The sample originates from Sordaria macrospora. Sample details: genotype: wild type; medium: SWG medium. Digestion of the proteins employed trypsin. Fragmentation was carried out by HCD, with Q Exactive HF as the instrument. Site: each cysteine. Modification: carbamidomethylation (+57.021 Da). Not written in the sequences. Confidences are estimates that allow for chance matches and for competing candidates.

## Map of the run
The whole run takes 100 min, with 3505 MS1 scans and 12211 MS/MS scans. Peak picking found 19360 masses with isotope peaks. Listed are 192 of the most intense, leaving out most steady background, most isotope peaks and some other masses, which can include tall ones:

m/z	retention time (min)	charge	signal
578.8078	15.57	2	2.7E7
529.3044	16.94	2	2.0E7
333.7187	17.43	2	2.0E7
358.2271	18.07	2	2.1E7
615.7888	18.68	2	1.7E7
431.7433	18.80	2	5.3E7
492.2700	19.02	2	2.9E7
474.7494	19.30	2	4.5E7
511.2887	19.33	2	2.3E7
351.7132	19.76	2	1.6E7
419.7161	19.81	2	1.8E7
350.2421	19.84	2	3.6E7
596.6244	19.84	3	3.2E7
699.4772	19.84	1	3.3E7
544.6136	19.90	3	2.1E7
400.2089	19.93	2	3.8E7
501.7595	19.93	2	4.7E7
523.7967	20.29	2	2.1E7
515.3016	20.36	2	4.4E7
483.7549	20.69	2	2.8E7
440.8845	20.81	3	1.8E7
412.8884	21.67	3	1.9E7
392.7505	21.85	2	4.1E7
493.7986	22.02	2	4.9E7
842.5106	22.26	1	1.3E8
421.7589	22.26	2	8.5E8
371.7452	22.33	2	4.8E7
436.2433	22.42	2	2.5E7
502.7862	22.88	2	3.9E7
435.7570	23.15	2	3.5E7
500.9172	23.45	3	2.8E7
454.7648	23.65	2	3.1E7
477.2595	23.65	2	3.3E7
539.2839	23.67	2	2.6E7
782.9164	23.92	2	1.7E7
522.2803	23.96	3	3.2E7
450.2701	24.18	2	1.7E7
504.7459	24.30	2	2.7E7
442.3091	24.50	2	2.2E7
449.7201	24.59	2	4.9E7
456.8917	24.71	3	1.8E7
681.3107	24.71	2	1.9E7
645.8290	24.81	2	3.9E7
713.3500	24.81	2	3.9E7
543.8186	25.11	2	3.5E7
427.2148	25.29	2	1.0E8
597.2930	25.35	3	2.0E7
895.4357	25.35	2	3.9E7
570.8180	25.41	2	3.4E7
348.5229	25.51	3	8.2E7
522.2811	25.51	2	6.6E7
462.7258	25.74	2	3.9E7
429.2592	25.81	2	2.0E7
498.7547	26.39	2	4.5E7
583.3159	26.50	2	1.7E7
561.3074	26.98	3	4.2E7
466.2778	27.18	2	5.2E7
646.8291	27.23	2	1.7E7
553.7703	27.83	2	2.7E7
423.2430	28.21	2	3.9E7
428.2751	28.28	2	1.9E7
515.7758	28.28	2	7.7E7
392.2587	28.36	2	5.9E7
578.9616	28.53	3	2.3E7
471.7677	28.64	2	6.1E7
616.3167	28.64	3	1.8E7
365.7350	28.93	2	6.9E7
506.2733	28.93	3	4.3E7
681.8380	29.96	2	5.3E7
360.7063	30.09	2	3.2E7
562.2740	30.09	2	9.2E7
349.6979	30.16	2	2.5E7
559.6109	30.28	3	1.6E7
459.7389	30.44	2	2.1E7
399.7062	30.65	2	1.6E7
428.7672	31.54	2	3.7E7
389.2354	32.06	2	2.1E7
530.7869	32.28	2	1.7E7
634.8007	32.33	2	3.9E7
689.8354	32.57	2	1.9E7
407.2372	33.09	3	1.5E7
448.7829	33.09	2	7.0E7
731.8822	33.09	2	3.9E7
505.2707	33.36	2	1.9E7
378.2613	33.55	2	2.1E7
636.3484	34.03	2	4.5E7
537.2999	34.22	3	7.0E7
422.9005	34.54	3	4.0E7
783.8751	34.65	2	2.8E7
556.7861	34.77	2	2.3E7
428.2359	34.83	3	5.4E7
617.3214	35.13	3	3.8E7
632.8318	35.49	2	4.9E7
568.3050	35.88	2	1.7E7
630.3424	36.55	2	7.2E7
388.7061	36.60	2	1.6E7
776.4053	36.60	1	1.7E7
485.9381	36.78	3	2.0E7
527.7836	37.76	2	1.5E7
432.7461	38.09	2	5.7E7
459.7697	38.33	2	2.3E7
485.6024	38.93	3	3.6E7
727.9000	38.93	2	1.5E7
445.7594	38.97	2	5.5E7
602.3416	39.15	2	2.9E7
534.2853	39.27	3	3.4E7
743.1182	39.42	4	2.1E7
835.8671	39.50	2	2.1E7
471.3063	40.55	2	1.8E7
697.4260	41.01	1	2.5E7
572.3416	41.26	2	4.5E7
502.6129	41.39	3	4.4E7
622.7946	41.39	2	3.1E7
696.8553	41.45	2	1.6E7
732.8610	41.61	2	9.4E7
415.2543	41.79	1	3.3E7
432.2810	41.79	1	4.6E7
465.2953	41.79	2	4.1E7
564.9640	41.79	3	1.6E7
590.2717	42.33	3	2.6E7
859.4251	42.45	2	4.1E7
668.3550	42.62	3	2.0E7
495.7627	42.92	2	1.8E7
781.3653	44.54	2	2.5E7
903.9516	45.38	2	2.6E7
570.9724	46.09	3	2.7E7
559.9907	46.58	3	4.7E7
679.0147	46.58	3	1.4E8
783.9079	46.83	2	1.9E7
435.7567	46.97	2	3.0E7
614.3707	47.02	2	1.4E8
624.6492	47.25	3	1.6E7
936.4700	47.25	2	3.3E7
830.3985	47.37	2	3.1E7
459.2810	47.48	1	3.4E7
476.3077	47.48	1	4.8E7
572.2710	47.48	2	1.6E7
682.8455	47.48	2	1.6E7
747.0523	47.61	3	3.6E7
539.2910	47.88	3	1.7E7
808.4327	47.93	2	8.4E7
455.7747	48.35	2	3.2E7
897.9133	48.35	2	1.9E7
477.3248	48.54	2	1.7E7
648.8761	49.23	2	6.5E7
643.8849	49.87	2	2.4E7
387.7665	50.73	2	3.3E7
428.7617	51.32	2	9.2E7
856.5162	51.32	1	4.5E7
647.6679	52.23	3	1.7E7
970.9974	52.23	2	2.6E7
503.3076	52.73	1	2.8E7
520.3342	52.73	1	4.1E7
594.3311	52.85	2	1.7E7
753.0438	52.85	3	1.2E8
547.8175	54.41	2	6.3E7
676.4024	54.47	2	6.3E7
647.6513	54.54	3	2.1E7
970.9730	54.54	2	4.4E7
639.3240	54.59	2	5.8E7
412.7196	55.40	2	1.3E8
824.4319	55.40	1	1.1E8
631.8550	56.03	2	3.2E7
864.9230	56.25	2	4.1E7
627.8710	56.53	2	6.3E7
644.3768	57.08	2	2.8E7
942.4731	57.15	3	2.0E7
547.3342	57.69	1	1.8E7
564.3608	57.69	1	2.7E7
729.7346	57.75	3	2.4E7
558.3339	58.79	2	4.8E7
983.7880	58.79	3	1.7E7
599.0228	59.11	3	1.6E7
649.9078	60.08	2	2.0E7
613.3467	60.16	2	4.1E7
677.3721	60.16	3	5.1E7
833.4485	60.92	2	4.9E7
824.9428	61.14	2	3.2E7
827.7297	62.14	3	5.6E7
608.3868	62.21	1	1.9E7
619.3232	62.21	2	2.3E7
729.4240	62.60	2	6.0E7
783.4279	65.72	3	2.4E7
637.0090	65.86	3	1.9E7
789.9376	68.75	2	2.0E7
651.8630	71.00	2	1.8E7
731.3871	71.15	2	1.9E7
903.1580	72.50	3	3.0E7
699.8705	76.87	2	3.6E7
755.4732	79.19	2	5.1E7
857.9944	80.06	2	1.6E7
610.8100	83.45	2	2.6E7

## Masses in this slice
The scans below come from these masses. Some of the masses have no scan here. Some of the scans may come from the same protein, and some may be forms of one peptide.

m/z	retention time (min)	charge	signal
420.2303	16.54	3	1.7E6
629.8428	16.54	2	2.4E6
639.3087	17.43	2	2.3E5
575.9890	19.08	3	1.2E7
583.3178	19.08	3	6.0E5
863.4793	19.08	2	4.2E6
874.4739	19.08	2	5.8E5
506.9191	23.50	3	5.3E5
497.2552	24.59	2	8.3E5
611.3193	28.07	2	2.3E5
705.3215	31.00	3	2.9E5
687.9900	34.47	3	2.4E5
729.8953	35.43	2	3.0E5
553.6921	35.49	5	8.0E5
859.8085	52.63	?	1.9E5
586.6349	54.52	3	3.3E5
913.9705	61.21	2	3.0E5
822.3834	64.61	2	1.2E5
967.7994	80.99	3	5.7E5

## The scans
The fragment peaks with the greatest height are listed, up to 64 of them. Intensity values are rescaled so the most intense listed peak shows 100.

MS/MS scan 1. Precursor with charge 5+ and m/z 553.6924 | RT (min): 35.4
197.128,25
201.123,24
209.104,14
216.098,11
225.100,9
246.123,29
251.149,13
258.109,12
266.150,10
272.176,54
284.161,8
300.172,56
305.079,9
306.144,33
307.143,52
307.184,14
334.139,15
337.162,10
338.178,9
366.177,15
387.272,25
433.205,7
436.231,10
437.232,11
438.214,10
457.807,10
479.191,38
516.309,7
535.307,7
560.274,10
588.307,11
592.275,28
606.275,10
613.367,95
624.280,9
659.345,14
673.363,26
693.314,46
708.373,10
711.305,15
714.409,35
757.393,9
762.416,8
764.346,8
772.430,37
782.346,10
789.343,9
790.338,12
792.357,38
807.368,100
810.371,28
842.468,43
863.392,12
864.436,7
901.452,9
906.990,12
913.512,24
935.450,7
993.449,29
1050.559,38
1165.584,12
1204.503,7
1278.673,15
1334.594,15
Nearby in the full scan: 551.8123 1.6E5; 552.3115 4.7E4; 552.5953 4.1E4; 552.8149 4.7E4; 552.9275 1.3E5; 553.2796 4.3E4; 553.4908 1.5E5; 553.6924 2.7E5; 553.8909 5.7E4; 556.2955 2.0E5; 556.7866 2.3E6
Fragment annotation:
y3 +LVR 387.272
y4 +E 516.309
y5 +P 613.367
y5(2+) 307.184
y6 +T 714.409
y7 +Q 842.468
y8 +A 913.512
y9 +H 1050.559
y10 +D 1165.584
y11 +L 1278.673
y12(2+) +H 708.373
int. SVP-H2O 266.150
int. SVP 284.161
int. HAQ 337.162
int. SLH 338.178
int. HLD 366.177
First choice: AAADAAHSASVPVSLHLDHAQTPELVR as its M+1 isotope (90%)
Protein: Fructose-bisphosphate aldolase (SMACR_07347, A0A8S8ZM75)

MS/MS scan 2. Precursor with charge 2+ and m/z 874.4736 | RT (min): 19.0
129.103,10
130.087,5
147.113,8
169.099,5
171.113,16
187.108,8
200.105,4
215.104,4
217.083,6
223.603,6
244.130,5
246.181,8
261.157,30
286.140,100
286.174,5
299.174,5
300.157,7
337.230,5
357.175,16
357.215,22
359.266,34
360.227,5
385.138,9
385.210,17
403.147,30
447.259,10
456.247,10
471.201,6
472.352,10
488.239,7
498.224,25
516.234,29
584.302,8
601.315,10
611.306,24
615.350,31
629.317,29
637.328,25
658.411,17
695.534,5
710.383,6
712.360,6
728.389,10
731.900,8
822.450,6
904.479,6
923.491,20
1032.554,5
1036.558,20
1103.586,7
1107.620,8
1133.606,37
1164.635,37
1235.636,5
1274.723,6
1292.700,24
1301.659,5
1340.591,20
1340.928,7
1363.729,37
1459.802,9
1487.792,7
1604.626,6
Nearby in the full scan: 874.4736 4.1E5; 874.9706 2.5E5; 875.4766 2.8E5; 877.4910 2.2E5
Fragment annotation: none made
First choice: unassigned

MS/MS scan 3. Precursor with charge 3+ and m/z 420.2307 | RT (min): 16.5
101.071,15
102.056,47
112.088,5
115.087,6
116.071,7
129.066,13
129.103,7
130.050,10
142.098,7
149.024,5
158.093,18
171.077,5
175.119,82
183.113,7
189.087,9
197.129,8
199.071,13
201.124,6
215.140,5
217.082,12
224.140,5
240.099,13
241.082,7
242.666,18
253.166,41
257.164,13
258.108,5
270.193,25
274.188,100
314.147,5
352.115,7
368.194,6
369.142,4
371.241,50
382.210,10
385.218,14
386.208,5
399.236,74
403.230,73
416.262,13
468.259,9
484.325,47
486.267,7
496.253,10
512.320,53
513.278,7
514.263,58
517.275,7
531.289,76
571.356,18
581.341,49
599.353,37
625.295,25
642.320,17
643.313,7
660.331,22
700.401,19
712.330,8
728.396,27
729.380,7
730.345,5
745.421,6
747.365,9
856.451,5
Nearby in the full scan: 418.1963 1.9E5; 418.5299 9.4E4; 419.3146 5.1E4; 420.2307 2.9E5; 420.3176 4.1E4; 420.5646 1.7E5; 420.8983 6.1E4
Fragment annotation:
y1 +R 175.119
y2 +V 274.188
y3 +E 403.230
y4 +Q 531.289
y5 +E 660.331
y6 +S 747.365
b2 +LR 270.193
b3 +E 399.236
b4 +I 512.320
b5 +S 599.353
b6 +E 728.396
b7 +Q 856.451
y1-NH3 158.093
y2-NH3 257.164
y3-H2O 385.218
y3-NH3 386.208
y4-H2O 513.278
y4-NH3 514.263
y5-H2O 642.320
b2-NH3 253.166
b3-NH3 382.210
b5-H2O 581.341
a3 371.241
a4 484.325
a5 571.356
a6 700.401
int. IS-H2O 183.113
int. SE-CO 189.087
int. SE-H2O 199.071
int. IS 201.124
int. SE 217.082
int. EQ-H2O 240.099
int. EQ 258.108
int. REIS 486.267
immonium Q 101.071
immonium E 102.056
immonium R-NH3 112.088
First choice: LREISEQEVR (99%)
Protein: General stress protein FMN-binding split barrel domain-containing protein (SMACR_00802, A0A8S8ZZU6)

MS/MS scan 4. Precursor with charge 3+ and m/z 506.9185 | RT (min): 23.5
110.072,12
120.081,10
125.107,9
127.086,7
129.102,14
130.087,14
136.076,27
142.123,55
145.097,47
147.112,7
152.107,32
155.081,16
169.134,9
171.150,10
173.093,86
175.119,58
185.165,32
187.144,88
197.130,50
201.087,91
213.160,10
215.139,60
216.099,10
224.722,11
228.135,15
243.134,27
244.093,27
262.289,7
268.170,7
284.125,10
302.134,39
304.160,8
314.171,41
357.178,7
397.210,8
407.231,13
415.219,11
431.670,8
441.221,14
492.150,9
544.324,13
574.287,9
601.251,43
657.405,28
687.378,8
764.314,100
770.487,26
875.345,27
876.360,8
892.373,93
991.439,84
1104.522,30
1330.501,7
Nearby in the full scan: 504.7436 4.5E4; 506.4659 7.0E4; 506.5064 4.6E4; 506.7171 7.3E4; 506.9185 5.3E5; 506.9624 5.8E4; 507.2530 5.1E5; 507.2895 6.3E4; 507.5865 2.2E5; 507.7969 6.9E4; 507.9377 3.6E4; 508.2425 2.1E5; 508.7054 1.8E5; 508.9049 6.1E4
Fragment annotation:
y1 +R 175.119
y2 +E 304.160
y3 +H 441.221
y4 +C 601.251
y5 +Y 764.314
y6 +Q 892.373
y7 +V 991.439
y8 +L 1104.522
b2 +LT 215.139
b4 +AE 415.219
y6-NH3 875.345
b2-H2O 197.130
b3-H2O 268.170
b4-H2O 397.210
a2 187.144
int. TA-CO 145.097
int. TA-H2O 155.081
int. TA 173.093
int. LV-CO 185.165
int. AE 201.087
int. LV 213.160
int. VQ 228.135
int. EL 243.134
int. TAE-H2O 284.125
int. TAE 302.134
int. AEL 314.171
immonium H 110.072
immonium Y 136.076
First choice: LTAELVQYCHER (99%)
Protein: Fructose-bisphosphate aldolase (SMACR_07347, A0A8S8ZM75)

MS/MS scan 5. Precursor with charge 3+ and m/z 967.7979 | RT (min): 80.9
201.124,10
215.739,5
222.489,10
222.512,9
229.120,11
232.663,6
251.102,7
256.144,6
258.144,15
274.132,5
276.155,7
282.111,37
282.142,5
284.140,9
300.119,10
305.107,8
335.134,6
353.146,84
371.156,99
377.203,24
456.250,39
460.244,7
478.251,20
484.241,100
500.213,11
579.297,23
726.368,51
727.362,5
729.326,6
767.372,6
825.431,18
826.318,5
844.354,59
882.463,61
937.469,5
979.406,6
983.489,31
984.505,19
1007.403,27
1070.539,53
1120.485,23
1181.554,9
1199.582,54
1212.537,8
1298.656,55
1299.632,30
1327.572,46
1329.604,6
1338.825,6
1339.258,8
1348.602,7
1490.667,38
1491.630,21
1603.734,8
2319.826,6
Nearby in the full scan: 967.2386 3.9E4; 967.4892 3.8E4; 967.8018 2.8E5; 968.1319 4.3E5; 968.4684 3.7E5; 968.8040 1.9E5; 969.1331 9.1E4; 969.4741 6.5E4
Fragment annotation:
y2 +EK 276.155
y3 +T 377.203
y4 +T 478.251
y5 +T 579.297
y6 +F 726.368
y7 +V 825.431
y8 +G 882.463
y9 +T 983.489
y10 +S 1070.539
y11 +E 1199.582
y12 +V 1298.656
b3 +DPS 300.119
b4 +A 371.156
b5 +I 484.241
b7 +PW 767.372
b12 1212.537
b13 +D 1327.572
b14 +Y 1490.667
b15 +I 1603.734
y2-H2O 258.144
y4-H2O 460.244
y11-H2O 1181.554
b3-H2O 282.111
b4-H2O 353.146
int. VE-CO 201.124
int. VE 229.120
int. PW-CO 256.144
int. PW 284.140
int. PWSE 500.213
First choice: DPSAIPWSETGADYIVESTGVFTTTEK (99%)
Protein: Glyceraldehyde-3-phosphate dehydrogenase (GPD, Q8WZN0)

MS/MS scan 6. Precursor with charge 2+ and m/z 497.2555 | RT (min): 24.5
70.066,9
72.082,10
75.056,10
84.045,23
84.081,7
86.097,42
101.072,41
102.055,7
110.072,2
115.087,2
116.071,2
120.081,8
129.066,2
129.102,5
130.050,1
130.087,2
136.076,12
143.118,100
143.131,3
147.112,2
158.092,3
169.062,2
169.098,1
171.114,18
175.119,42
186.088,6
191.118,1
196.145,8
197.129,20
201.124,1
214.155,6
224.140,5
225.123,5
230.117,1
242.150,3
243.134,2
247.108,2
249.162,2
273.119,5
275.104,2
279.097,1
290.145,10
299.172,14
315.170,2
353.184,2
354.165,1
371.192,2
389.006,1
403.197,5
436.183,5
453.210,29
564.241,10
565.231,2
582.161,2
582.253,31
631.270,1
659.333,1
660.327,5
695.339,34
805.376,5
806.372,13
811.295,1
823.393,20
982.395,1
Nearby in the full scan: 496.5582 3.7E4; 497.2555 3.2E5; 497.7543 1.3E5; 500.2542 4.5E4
Fragment annotation:
y1 +R 175.119
y2 +D 290.145
y3 +Y 453.210
y4 +E 582.253
y5 +L 695.339
y6 +Q 823.393
b2 +GI 171.114
b3 +Q 299.172
y1-NH3 158.092
y2-NH3 273.119
y3-NH3 436.183
y4-H2O 564.241
y4-NH3 565.231
y6-NH3 806.372
y6-H2O(2+) 403.197
a2 143.118
int. IQ-CO 214.155
int. LE-H2O 225.123
int. IQ 242.150
int. LE 243.134
int. YD 279.097
int. QLE-H2O 353.184
int. QLE 371.192
immonium E-H2O 84.045
immonium L/I 86.097
immonium Q 101.072
immonium E 102.055
immonium Y 136.076
First choice: GIQLEYDR (99%)
Protein: Fructose-bisphosphate aldolase (SMACR_07347, A0A8S8ZM75)

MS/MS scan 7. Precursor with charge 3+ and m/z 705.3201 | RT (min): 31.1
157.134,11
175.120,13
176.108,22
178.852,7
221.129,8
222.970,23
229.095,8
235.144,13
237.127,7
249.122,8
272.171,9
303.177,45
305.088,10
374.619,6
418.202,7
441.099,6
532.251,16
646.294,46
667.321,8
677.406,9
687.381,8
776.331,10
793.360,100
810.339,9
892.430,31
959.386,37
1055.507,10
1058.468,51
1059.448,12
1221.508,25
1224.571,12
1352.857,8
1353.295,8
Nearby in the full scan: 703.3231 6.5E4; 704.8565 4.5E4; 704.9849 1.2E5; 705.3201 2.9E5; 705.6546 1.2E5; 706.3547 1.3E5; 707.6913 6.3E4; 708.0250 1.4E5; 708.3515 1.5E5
Fragment annotation:
y1 +R 175.120
y3 +AG 303.177
y4 +D 418.202
y5 +N 532.251
y6 +N 646.294
y7 +F 793.360
y8 +V 892.430
y9 +Y 1055.507
b2 +FT 249.122
b10 959.386
b11 +V 1058.468
b12 +Y 1221.508
y7-NH3 776.331
a2 221.129
int. NN 229.095
First choice: FTASGHEN[Deamidated]GGVYVFNNDAGR as its M+1 isotope (90%)
Protein: Ski8 (SKI8, Q6URC5)

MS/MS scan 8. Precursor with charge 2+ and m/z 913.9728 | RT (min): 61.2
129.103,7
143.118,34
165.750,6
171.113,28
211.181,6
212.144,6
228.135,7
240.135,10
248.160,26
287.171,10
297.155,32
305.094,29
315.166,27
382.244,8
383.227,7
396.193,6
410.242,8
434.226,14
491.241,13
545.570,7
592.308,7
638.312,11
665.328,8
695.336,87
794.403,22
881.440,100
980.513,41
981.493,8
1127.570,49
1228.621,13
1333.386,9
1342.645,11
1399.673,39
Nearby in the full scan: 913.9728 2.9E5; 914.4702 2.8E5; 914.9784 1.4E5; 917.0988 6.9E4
Fragment annotation:
y2 +TK 248.160
y4 +GE 434.226
y5 +G 491.241
y6 +F 638.312
y7 +G 695.336
y8 +V 794.403
y9 +S 881.440
y10 +V 980.513
y11 +F 1127.570
y12 +T 1228.621
y13 +N 1342.645
y14 +G 1399.673
b2 +GL 171.113
b3 +G 228.135
b4 +S 315.166
y1-H2O 129.103
b4-H2O 297.155
b5-H2O 410.242
a2 143.118
a4 287.171
First choice: GLGSLGNTFVSVGFGGETK (99%)
Protein: Ski8 (SKI8, Q6URC5)

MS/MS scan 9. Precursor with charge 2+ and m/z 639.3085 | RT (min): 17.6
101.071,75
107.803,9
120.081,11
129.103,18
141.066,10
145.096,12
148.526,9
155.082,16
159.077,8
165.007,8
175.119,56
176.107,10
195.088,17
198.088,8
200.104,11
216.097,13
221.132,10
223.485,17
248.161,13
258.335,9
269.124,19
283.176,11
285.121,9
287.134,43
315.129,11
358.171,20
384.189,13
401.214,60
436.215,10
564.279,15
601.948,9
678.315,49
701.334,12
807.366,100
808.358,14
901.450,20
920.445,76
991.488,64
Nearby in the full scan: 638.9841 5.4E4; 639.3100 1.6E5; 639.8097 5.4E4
Fragment annotation:
y1 +R 175.119
y3 +PE 401.214
y4 +Y 564.279
y5 +N 678.315
y6 +E 807.366
y7 +I 920.445
y8 +A 991.488
b2 +AS 159.077
b3 +Q 287.134
b4 +A 358.171
y3-NH3 384.189
b2-H2O 141.066
b3-H2O 269.124
int. SQ-H2O 198.088
int. QA 200.104
int. SQ 216.097
immonium Q 101.071
First choice: ASQAIENYPER (99%)
Protein: Phosducin domain-containing protein (SMACR_01301, A0A8S8ZZS1)

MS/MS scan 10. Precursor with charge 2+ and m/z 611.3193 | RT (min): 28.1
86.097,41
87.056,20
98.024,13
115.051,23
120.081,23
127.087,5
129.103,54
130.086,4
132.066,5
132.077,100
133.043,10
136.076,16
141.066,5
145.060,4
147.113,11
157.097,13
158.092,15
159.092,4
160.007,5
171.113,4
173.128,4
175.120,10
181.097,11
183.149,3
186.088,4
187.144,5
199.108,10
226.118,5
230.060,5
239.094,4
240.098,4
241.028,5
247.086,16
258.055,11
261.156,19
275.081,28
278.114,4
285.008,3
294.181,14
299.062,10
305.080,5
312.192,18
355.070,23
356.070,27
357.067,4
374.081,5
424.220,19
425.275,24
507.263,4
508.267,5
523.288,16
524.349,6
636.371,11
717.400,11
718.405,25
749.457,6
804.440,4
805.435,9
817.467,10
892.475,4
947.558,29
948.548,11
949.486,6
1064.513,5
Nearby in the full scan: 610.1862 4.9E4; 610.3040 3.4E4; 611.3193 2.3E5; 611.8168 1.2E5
Fragment annotation:
y1 +K 147.113
y2 +N 261.156
y3 +Y 424.220
y4 +V 523.288
y5 +L 636.371
y6 +I 749.457
y8 +PT 947.558
b2 +NC 275.081
y1-H2O 129.103
y1-NH3 130.086
b2-NH3 258.055
a1 87.056
a2 247.086
int. PTI-H2O 294.181
int. PTI 312.192
int. PTIL 425.275
immonium L/I 86.097
immonium C(cam) 133.043
immonium Y 136.076
First choice: NCPTILVYNK (99%)
Protein: Phosducin domain-containing protein (SMACR_01301, A0A8S8ZZS1)

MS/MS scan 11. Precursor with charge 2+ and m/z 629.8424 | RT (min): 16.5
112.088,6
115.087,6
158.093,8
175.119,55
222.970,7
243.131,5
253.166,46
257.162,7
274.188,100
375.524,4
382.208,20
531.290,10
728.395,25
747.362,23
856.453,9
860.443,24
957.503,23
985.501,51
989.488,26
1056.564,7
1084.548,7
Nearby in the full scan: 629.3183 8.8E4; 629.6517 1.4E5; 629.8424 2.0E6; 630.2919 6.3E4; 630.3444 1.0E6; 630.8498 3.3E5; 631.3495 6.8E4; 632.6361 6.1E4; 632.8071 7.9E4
The same neutral mass as scan 3, at another charge and at about the same time. Shared peaks include that scan's b6, b7, y1, y2, y4 and y6.
Fragment annotation:
y1 +R 175.119
y2 +V 274.188
y4 +QE 531.290
y6 +SE 747.362
y7 +I 860.443
y8 +E 989.488
b6 728.395
b7 +Q 856.453
b8 +E 985.501
y1-NH3 158.093
y2-NH3 257.162
b2-NH3 253.166
b3-NH3 382.208
a8 957.503
immonium R-NH3 112.088
First choice: LREISEQEVR (99%)
Protein: General stress protein FMN-binding split barrel domain-containing protein (SMACR_00802, A0A8S8ZZU6)

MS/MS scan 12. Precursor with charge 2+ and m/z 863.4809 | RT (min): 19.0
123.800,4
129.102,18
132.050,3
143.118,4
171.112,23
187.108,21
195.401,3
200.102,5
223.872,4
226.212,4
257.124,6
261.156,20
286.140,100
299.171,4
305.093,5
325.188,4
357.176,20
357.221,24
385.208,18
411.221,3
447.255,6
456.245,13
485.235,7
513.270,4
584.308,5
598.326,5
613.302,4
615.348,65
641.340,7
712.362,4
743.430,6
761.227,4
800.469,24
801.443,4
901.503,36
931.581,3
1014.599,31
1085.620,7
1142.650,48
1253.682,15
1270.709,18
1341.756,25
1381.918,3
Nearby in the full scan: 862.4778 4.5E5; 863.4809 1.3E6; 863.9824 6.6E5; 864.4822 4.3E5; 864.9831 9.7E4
Fragment annotation:
y2 +NK 261.156
y4 +SV 447.255
y6 +PA 615.348
y8 +GK 800.469
y9 +T 901.503
y10 +I 1014.599
y11 +A 1085.620
y12 +G 1142.650
y13 +Q 1270.709
y14 +A 1341.756
b2 +VA 171.112
b3 +D 286.140
b4 +V 385.208
b5 +A 456.245
b6 +Q 584.308
b8 +GA 712.362
y1-H2O 129.102
y6-NH3 598.326
y13-NH3 1253.682
a2 143.118
int. SV 187.108
int. AQ 200.102
int. AQG 257.124
int. VAQ 299.171
int. ADVA 357.176
First choice: VADVAQGAITGKPASVNK (99%)
Protein: General stress protein FMN-binding split barrel domain-containing protein (SMACR_00802, A0A8S8ZZU6)

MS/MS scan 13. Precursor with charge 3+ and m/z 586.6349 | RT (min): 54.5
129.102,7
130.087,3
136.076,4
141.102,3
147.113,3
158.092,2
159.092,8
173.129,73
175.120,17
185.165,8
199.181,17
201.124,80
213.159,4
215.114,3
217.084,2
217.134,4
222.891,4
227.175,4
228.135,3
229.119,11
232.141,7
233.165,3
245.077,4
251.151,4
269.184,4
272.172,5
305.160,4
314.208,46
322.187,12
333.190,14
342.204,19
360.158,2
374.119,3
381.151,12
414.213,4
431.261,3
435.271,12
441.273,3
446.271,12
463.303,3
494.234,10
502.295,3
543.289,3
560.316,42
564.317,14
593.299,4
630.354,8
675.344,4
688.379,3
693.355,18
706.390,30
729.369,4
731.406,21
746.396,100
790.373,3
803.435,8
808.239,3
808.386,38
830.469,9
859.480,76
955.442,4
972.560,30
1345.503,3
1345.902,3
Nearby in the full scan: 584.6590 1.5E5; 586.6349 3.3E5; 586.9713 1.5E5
Fragment annotation:
y1 +R 175.120
y2 +F 322.187
y3 +I 435.271
y4 +E 564.317
y5 +E 693.355
y6 +D 808.386
y7 +F 955.442
b2 +IV 213.159
b4 +LH 463.303
b7 +GAD 706.390
b8 +P 803.435
y1-NH3 158.092
y2-NH3 305.160
y5-H2O 675.344
y6-H2O 790.373
b7-H2O 688.379
a2 185.165
int. DEE 374.119
int. HGAD 381.151
First choice: IVLHGADPFDEEIFR (99%)
Protein: Fructose-bisphosphate aldolase (SMACR_07347, A0A8S8ZM75)

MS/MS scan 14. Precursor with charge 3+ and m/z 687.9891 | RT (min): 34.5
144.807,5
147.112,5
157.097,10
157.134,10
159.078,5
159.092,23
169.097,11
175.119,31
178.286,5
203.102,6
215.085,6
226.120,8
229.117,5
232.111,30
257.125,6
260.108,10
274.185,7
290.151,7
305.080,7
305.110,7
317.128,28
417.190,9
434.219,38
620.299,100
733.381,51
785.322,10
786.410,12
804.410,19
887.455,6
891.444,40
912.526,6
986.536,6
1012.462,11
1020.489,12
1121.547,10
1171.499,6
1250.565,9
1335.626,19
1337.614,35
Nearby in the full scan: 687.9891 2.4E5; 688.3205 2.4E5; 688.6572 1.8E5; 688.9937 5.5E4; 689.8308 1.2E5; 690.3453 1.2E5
Fragment annotation:
y1 +R 175.119
y2 +V 274.185
y3 +C 434.219
y4 +W 620.299
y5 +L 733.381
y6 +A 804.410
y7 +S 891.444
y8 +E 1020.489
y9 +T 1121.547
y10 +E 1250.565
y11 +S 1337.614
b2 +GV 157.097
b3 +C 317.128
b11 1171.499
y3-NH3 417.190
int. SA 159.078
int. VC-CO 232.111
int. VC 260.108
immonium W 159.092
First choice: GVCVATHSETESALWCVR (99%)
Protein: Ski8 (SKI8, Q6URC5)

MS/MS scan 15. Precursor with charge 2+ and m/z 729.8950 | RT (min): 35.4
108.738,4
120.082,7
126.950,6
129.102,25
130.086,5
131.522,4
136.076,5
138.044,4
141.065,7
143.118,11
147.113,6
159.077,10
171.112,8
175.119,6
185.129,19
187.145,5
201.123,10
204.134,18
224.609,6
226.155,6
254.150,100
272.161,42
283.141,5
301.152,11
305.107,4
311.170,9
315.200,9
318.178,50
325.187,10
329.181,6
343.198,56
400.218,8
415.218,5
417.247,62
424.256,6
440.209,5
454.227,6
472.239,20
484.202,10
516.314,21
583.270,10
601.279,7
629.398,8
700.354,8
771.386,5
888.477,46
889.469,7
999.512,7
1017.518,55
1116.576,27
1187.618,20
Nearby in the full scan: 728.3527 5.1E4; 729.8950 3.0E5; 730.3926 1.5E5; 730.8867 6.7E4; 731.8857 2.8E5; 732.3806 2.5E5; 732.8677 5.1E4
Fragment annotation:
y1 +K 147.113
y2 +G 204.134
y3 +N 318.178
y4 +V 417.247
y5 +V 516.314
y6 +L 629.398
y9 +GSD 888.477
y10 +E 1017.518
y12 +AV 1187.618
b2 +GT 159.077
b3 +I 272.161
b4 +A 343.198
y1-H2O 129.102
y1-NH3 130.086
y3-NH3 301.152
y4-NH3 400.218
y10-H2O 999.512
b2-H2O 141.065
b3-H2O 254.150
b4-H2O 325.187
b5-H2O 424.256
a4 315.200
int. AV-CO 143.118
int. AV 171.112
int. IA 185.129
int. SDLV 415.218
First choice: GTIAVEGSDLVVNGK (99%)
Protein: Glyceraldehyde-3-phosphate dehydrogenase (GPD, Q8WZN0)

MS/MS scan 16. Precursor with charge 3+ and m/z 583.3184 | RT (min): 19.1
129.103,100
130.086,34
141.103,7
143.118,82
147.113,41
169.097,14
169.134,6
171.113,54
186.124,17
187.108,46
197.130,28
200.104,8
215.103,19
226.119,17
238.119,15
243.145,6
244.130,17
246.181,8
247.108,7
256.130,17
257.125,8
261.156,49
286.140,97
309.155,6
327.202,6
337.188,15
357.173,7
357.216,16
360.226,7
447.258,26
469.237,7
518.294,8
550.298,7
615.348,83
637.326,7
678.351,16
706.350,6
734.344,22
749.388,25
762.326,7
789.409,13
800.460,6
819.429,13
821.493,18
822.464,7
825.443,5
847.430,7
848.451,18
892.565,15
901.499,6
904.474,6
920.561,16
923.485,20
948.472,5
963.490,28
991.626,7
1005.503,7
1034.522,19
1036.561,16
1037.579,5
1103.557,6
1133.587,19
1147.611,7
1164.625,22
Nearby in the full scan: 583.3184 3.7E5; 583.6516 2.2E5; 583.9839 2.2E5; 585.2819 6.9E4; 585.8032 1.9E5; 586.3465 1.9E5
Fragment annotation: none made
First choice: none found

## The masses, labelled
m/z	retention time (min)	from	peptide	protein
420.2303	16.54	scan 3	LREISEQEVR	General stress protein FMN-binding split barrel domain-containing protein (A0A8S8ZZU6)
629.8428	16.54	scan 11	LREISEQEVR	General stress protein FMN-binding split barrel domain-containing protein (A0A8S8ZZU6)
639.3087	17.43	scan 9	ASQAIENYPER	Phosducin domain-containing protein (A0A8S8ZZS1)
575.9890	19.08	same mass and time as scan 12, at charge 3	VADVAQGAITGKPASVNK	General stress protein FMN-binding split barrel domain-containing protein (A0A8S8ZZU6)
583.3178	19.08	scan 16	not assigned	-
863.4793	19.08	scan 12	VADVAQGAITGKPASVNK	General stress protein FMN-binding split barrel domain-containing protein (A0A8S8ZZU6)
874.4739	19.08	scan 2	not assigned	-
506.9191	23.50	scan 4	LTAELVQYCHER	Fructose-bisphosphate aldolase (A0A8S8ZM75)
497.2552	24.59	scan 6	GIQLEYDR	Fructose-bisphosphate aldolase (A0A8S8ZM75)
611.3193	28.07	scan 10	NCPTILVYNK	Phosducin domain-containing protein (A0A8S8ZZS1)
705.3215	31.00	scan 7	FTASGHEN[Deamidated]GGVYVFNNDAGR as its M+1 isotope	SKI8
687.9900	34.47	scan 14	GVCVATHSETESALWCVR	SKI8
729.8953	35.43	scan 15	GTIAVEGSDLVVNGK	GPD
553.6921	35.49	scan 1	AAADAAHSASVPVSLHLDHAQTPELVR as its M+1 isotope	Fructose-bisphosphate aldolase (A0A8S8ZM75)
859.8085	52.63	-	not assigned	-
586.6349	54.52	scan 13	IVLHGADPFDEEIFR	Fructose-bisphosphate aldolase (A0A8S8ZM75)
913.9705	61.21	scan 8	GLGSLGNTFVSVGFGGETK	SKI8
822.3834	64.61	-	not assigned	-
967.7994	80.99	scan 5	DPSAIPWSETGADYIVESTGVFTTTEK	GPD

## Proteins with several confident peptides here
- Scans 1, 4, 6 and 13: 4 peptides of Fructose-bisphosphate aldolase (SMACR_07347, A0A8S8ZM75). These scans cover residues 69-95, 122-133, 193-200 and 214-228 of its 288 residues.
- Scans 3, 11 and 12: 2 peptides of General stress protein FMN-binding split barrel domain-containing protein (SMACR_00802, A0A8S8ZZU6). These scans cover residues 229-256 of its 262 residues.
- Scans 5 and 15: 2 peptides of Glyceraldehyde-3-phosphate dehydrogenase (GPD, Q8WZN0). These scans cover residues 57-71 and 80-106 of its 338 residues.
- Scans 7, 8 and 14: 3 peptides of Ski8 (SKI8, Q6URC5). These scans cover residues 102-120, 229-248 and 334-351 of its 388 residues.
- Scans 9 and 10: 2 peptides of Phosducin domain-containing protein (SMACR_01301, A0A8S8ZZS1). These scans cover residues 161-181 of its 256 residues.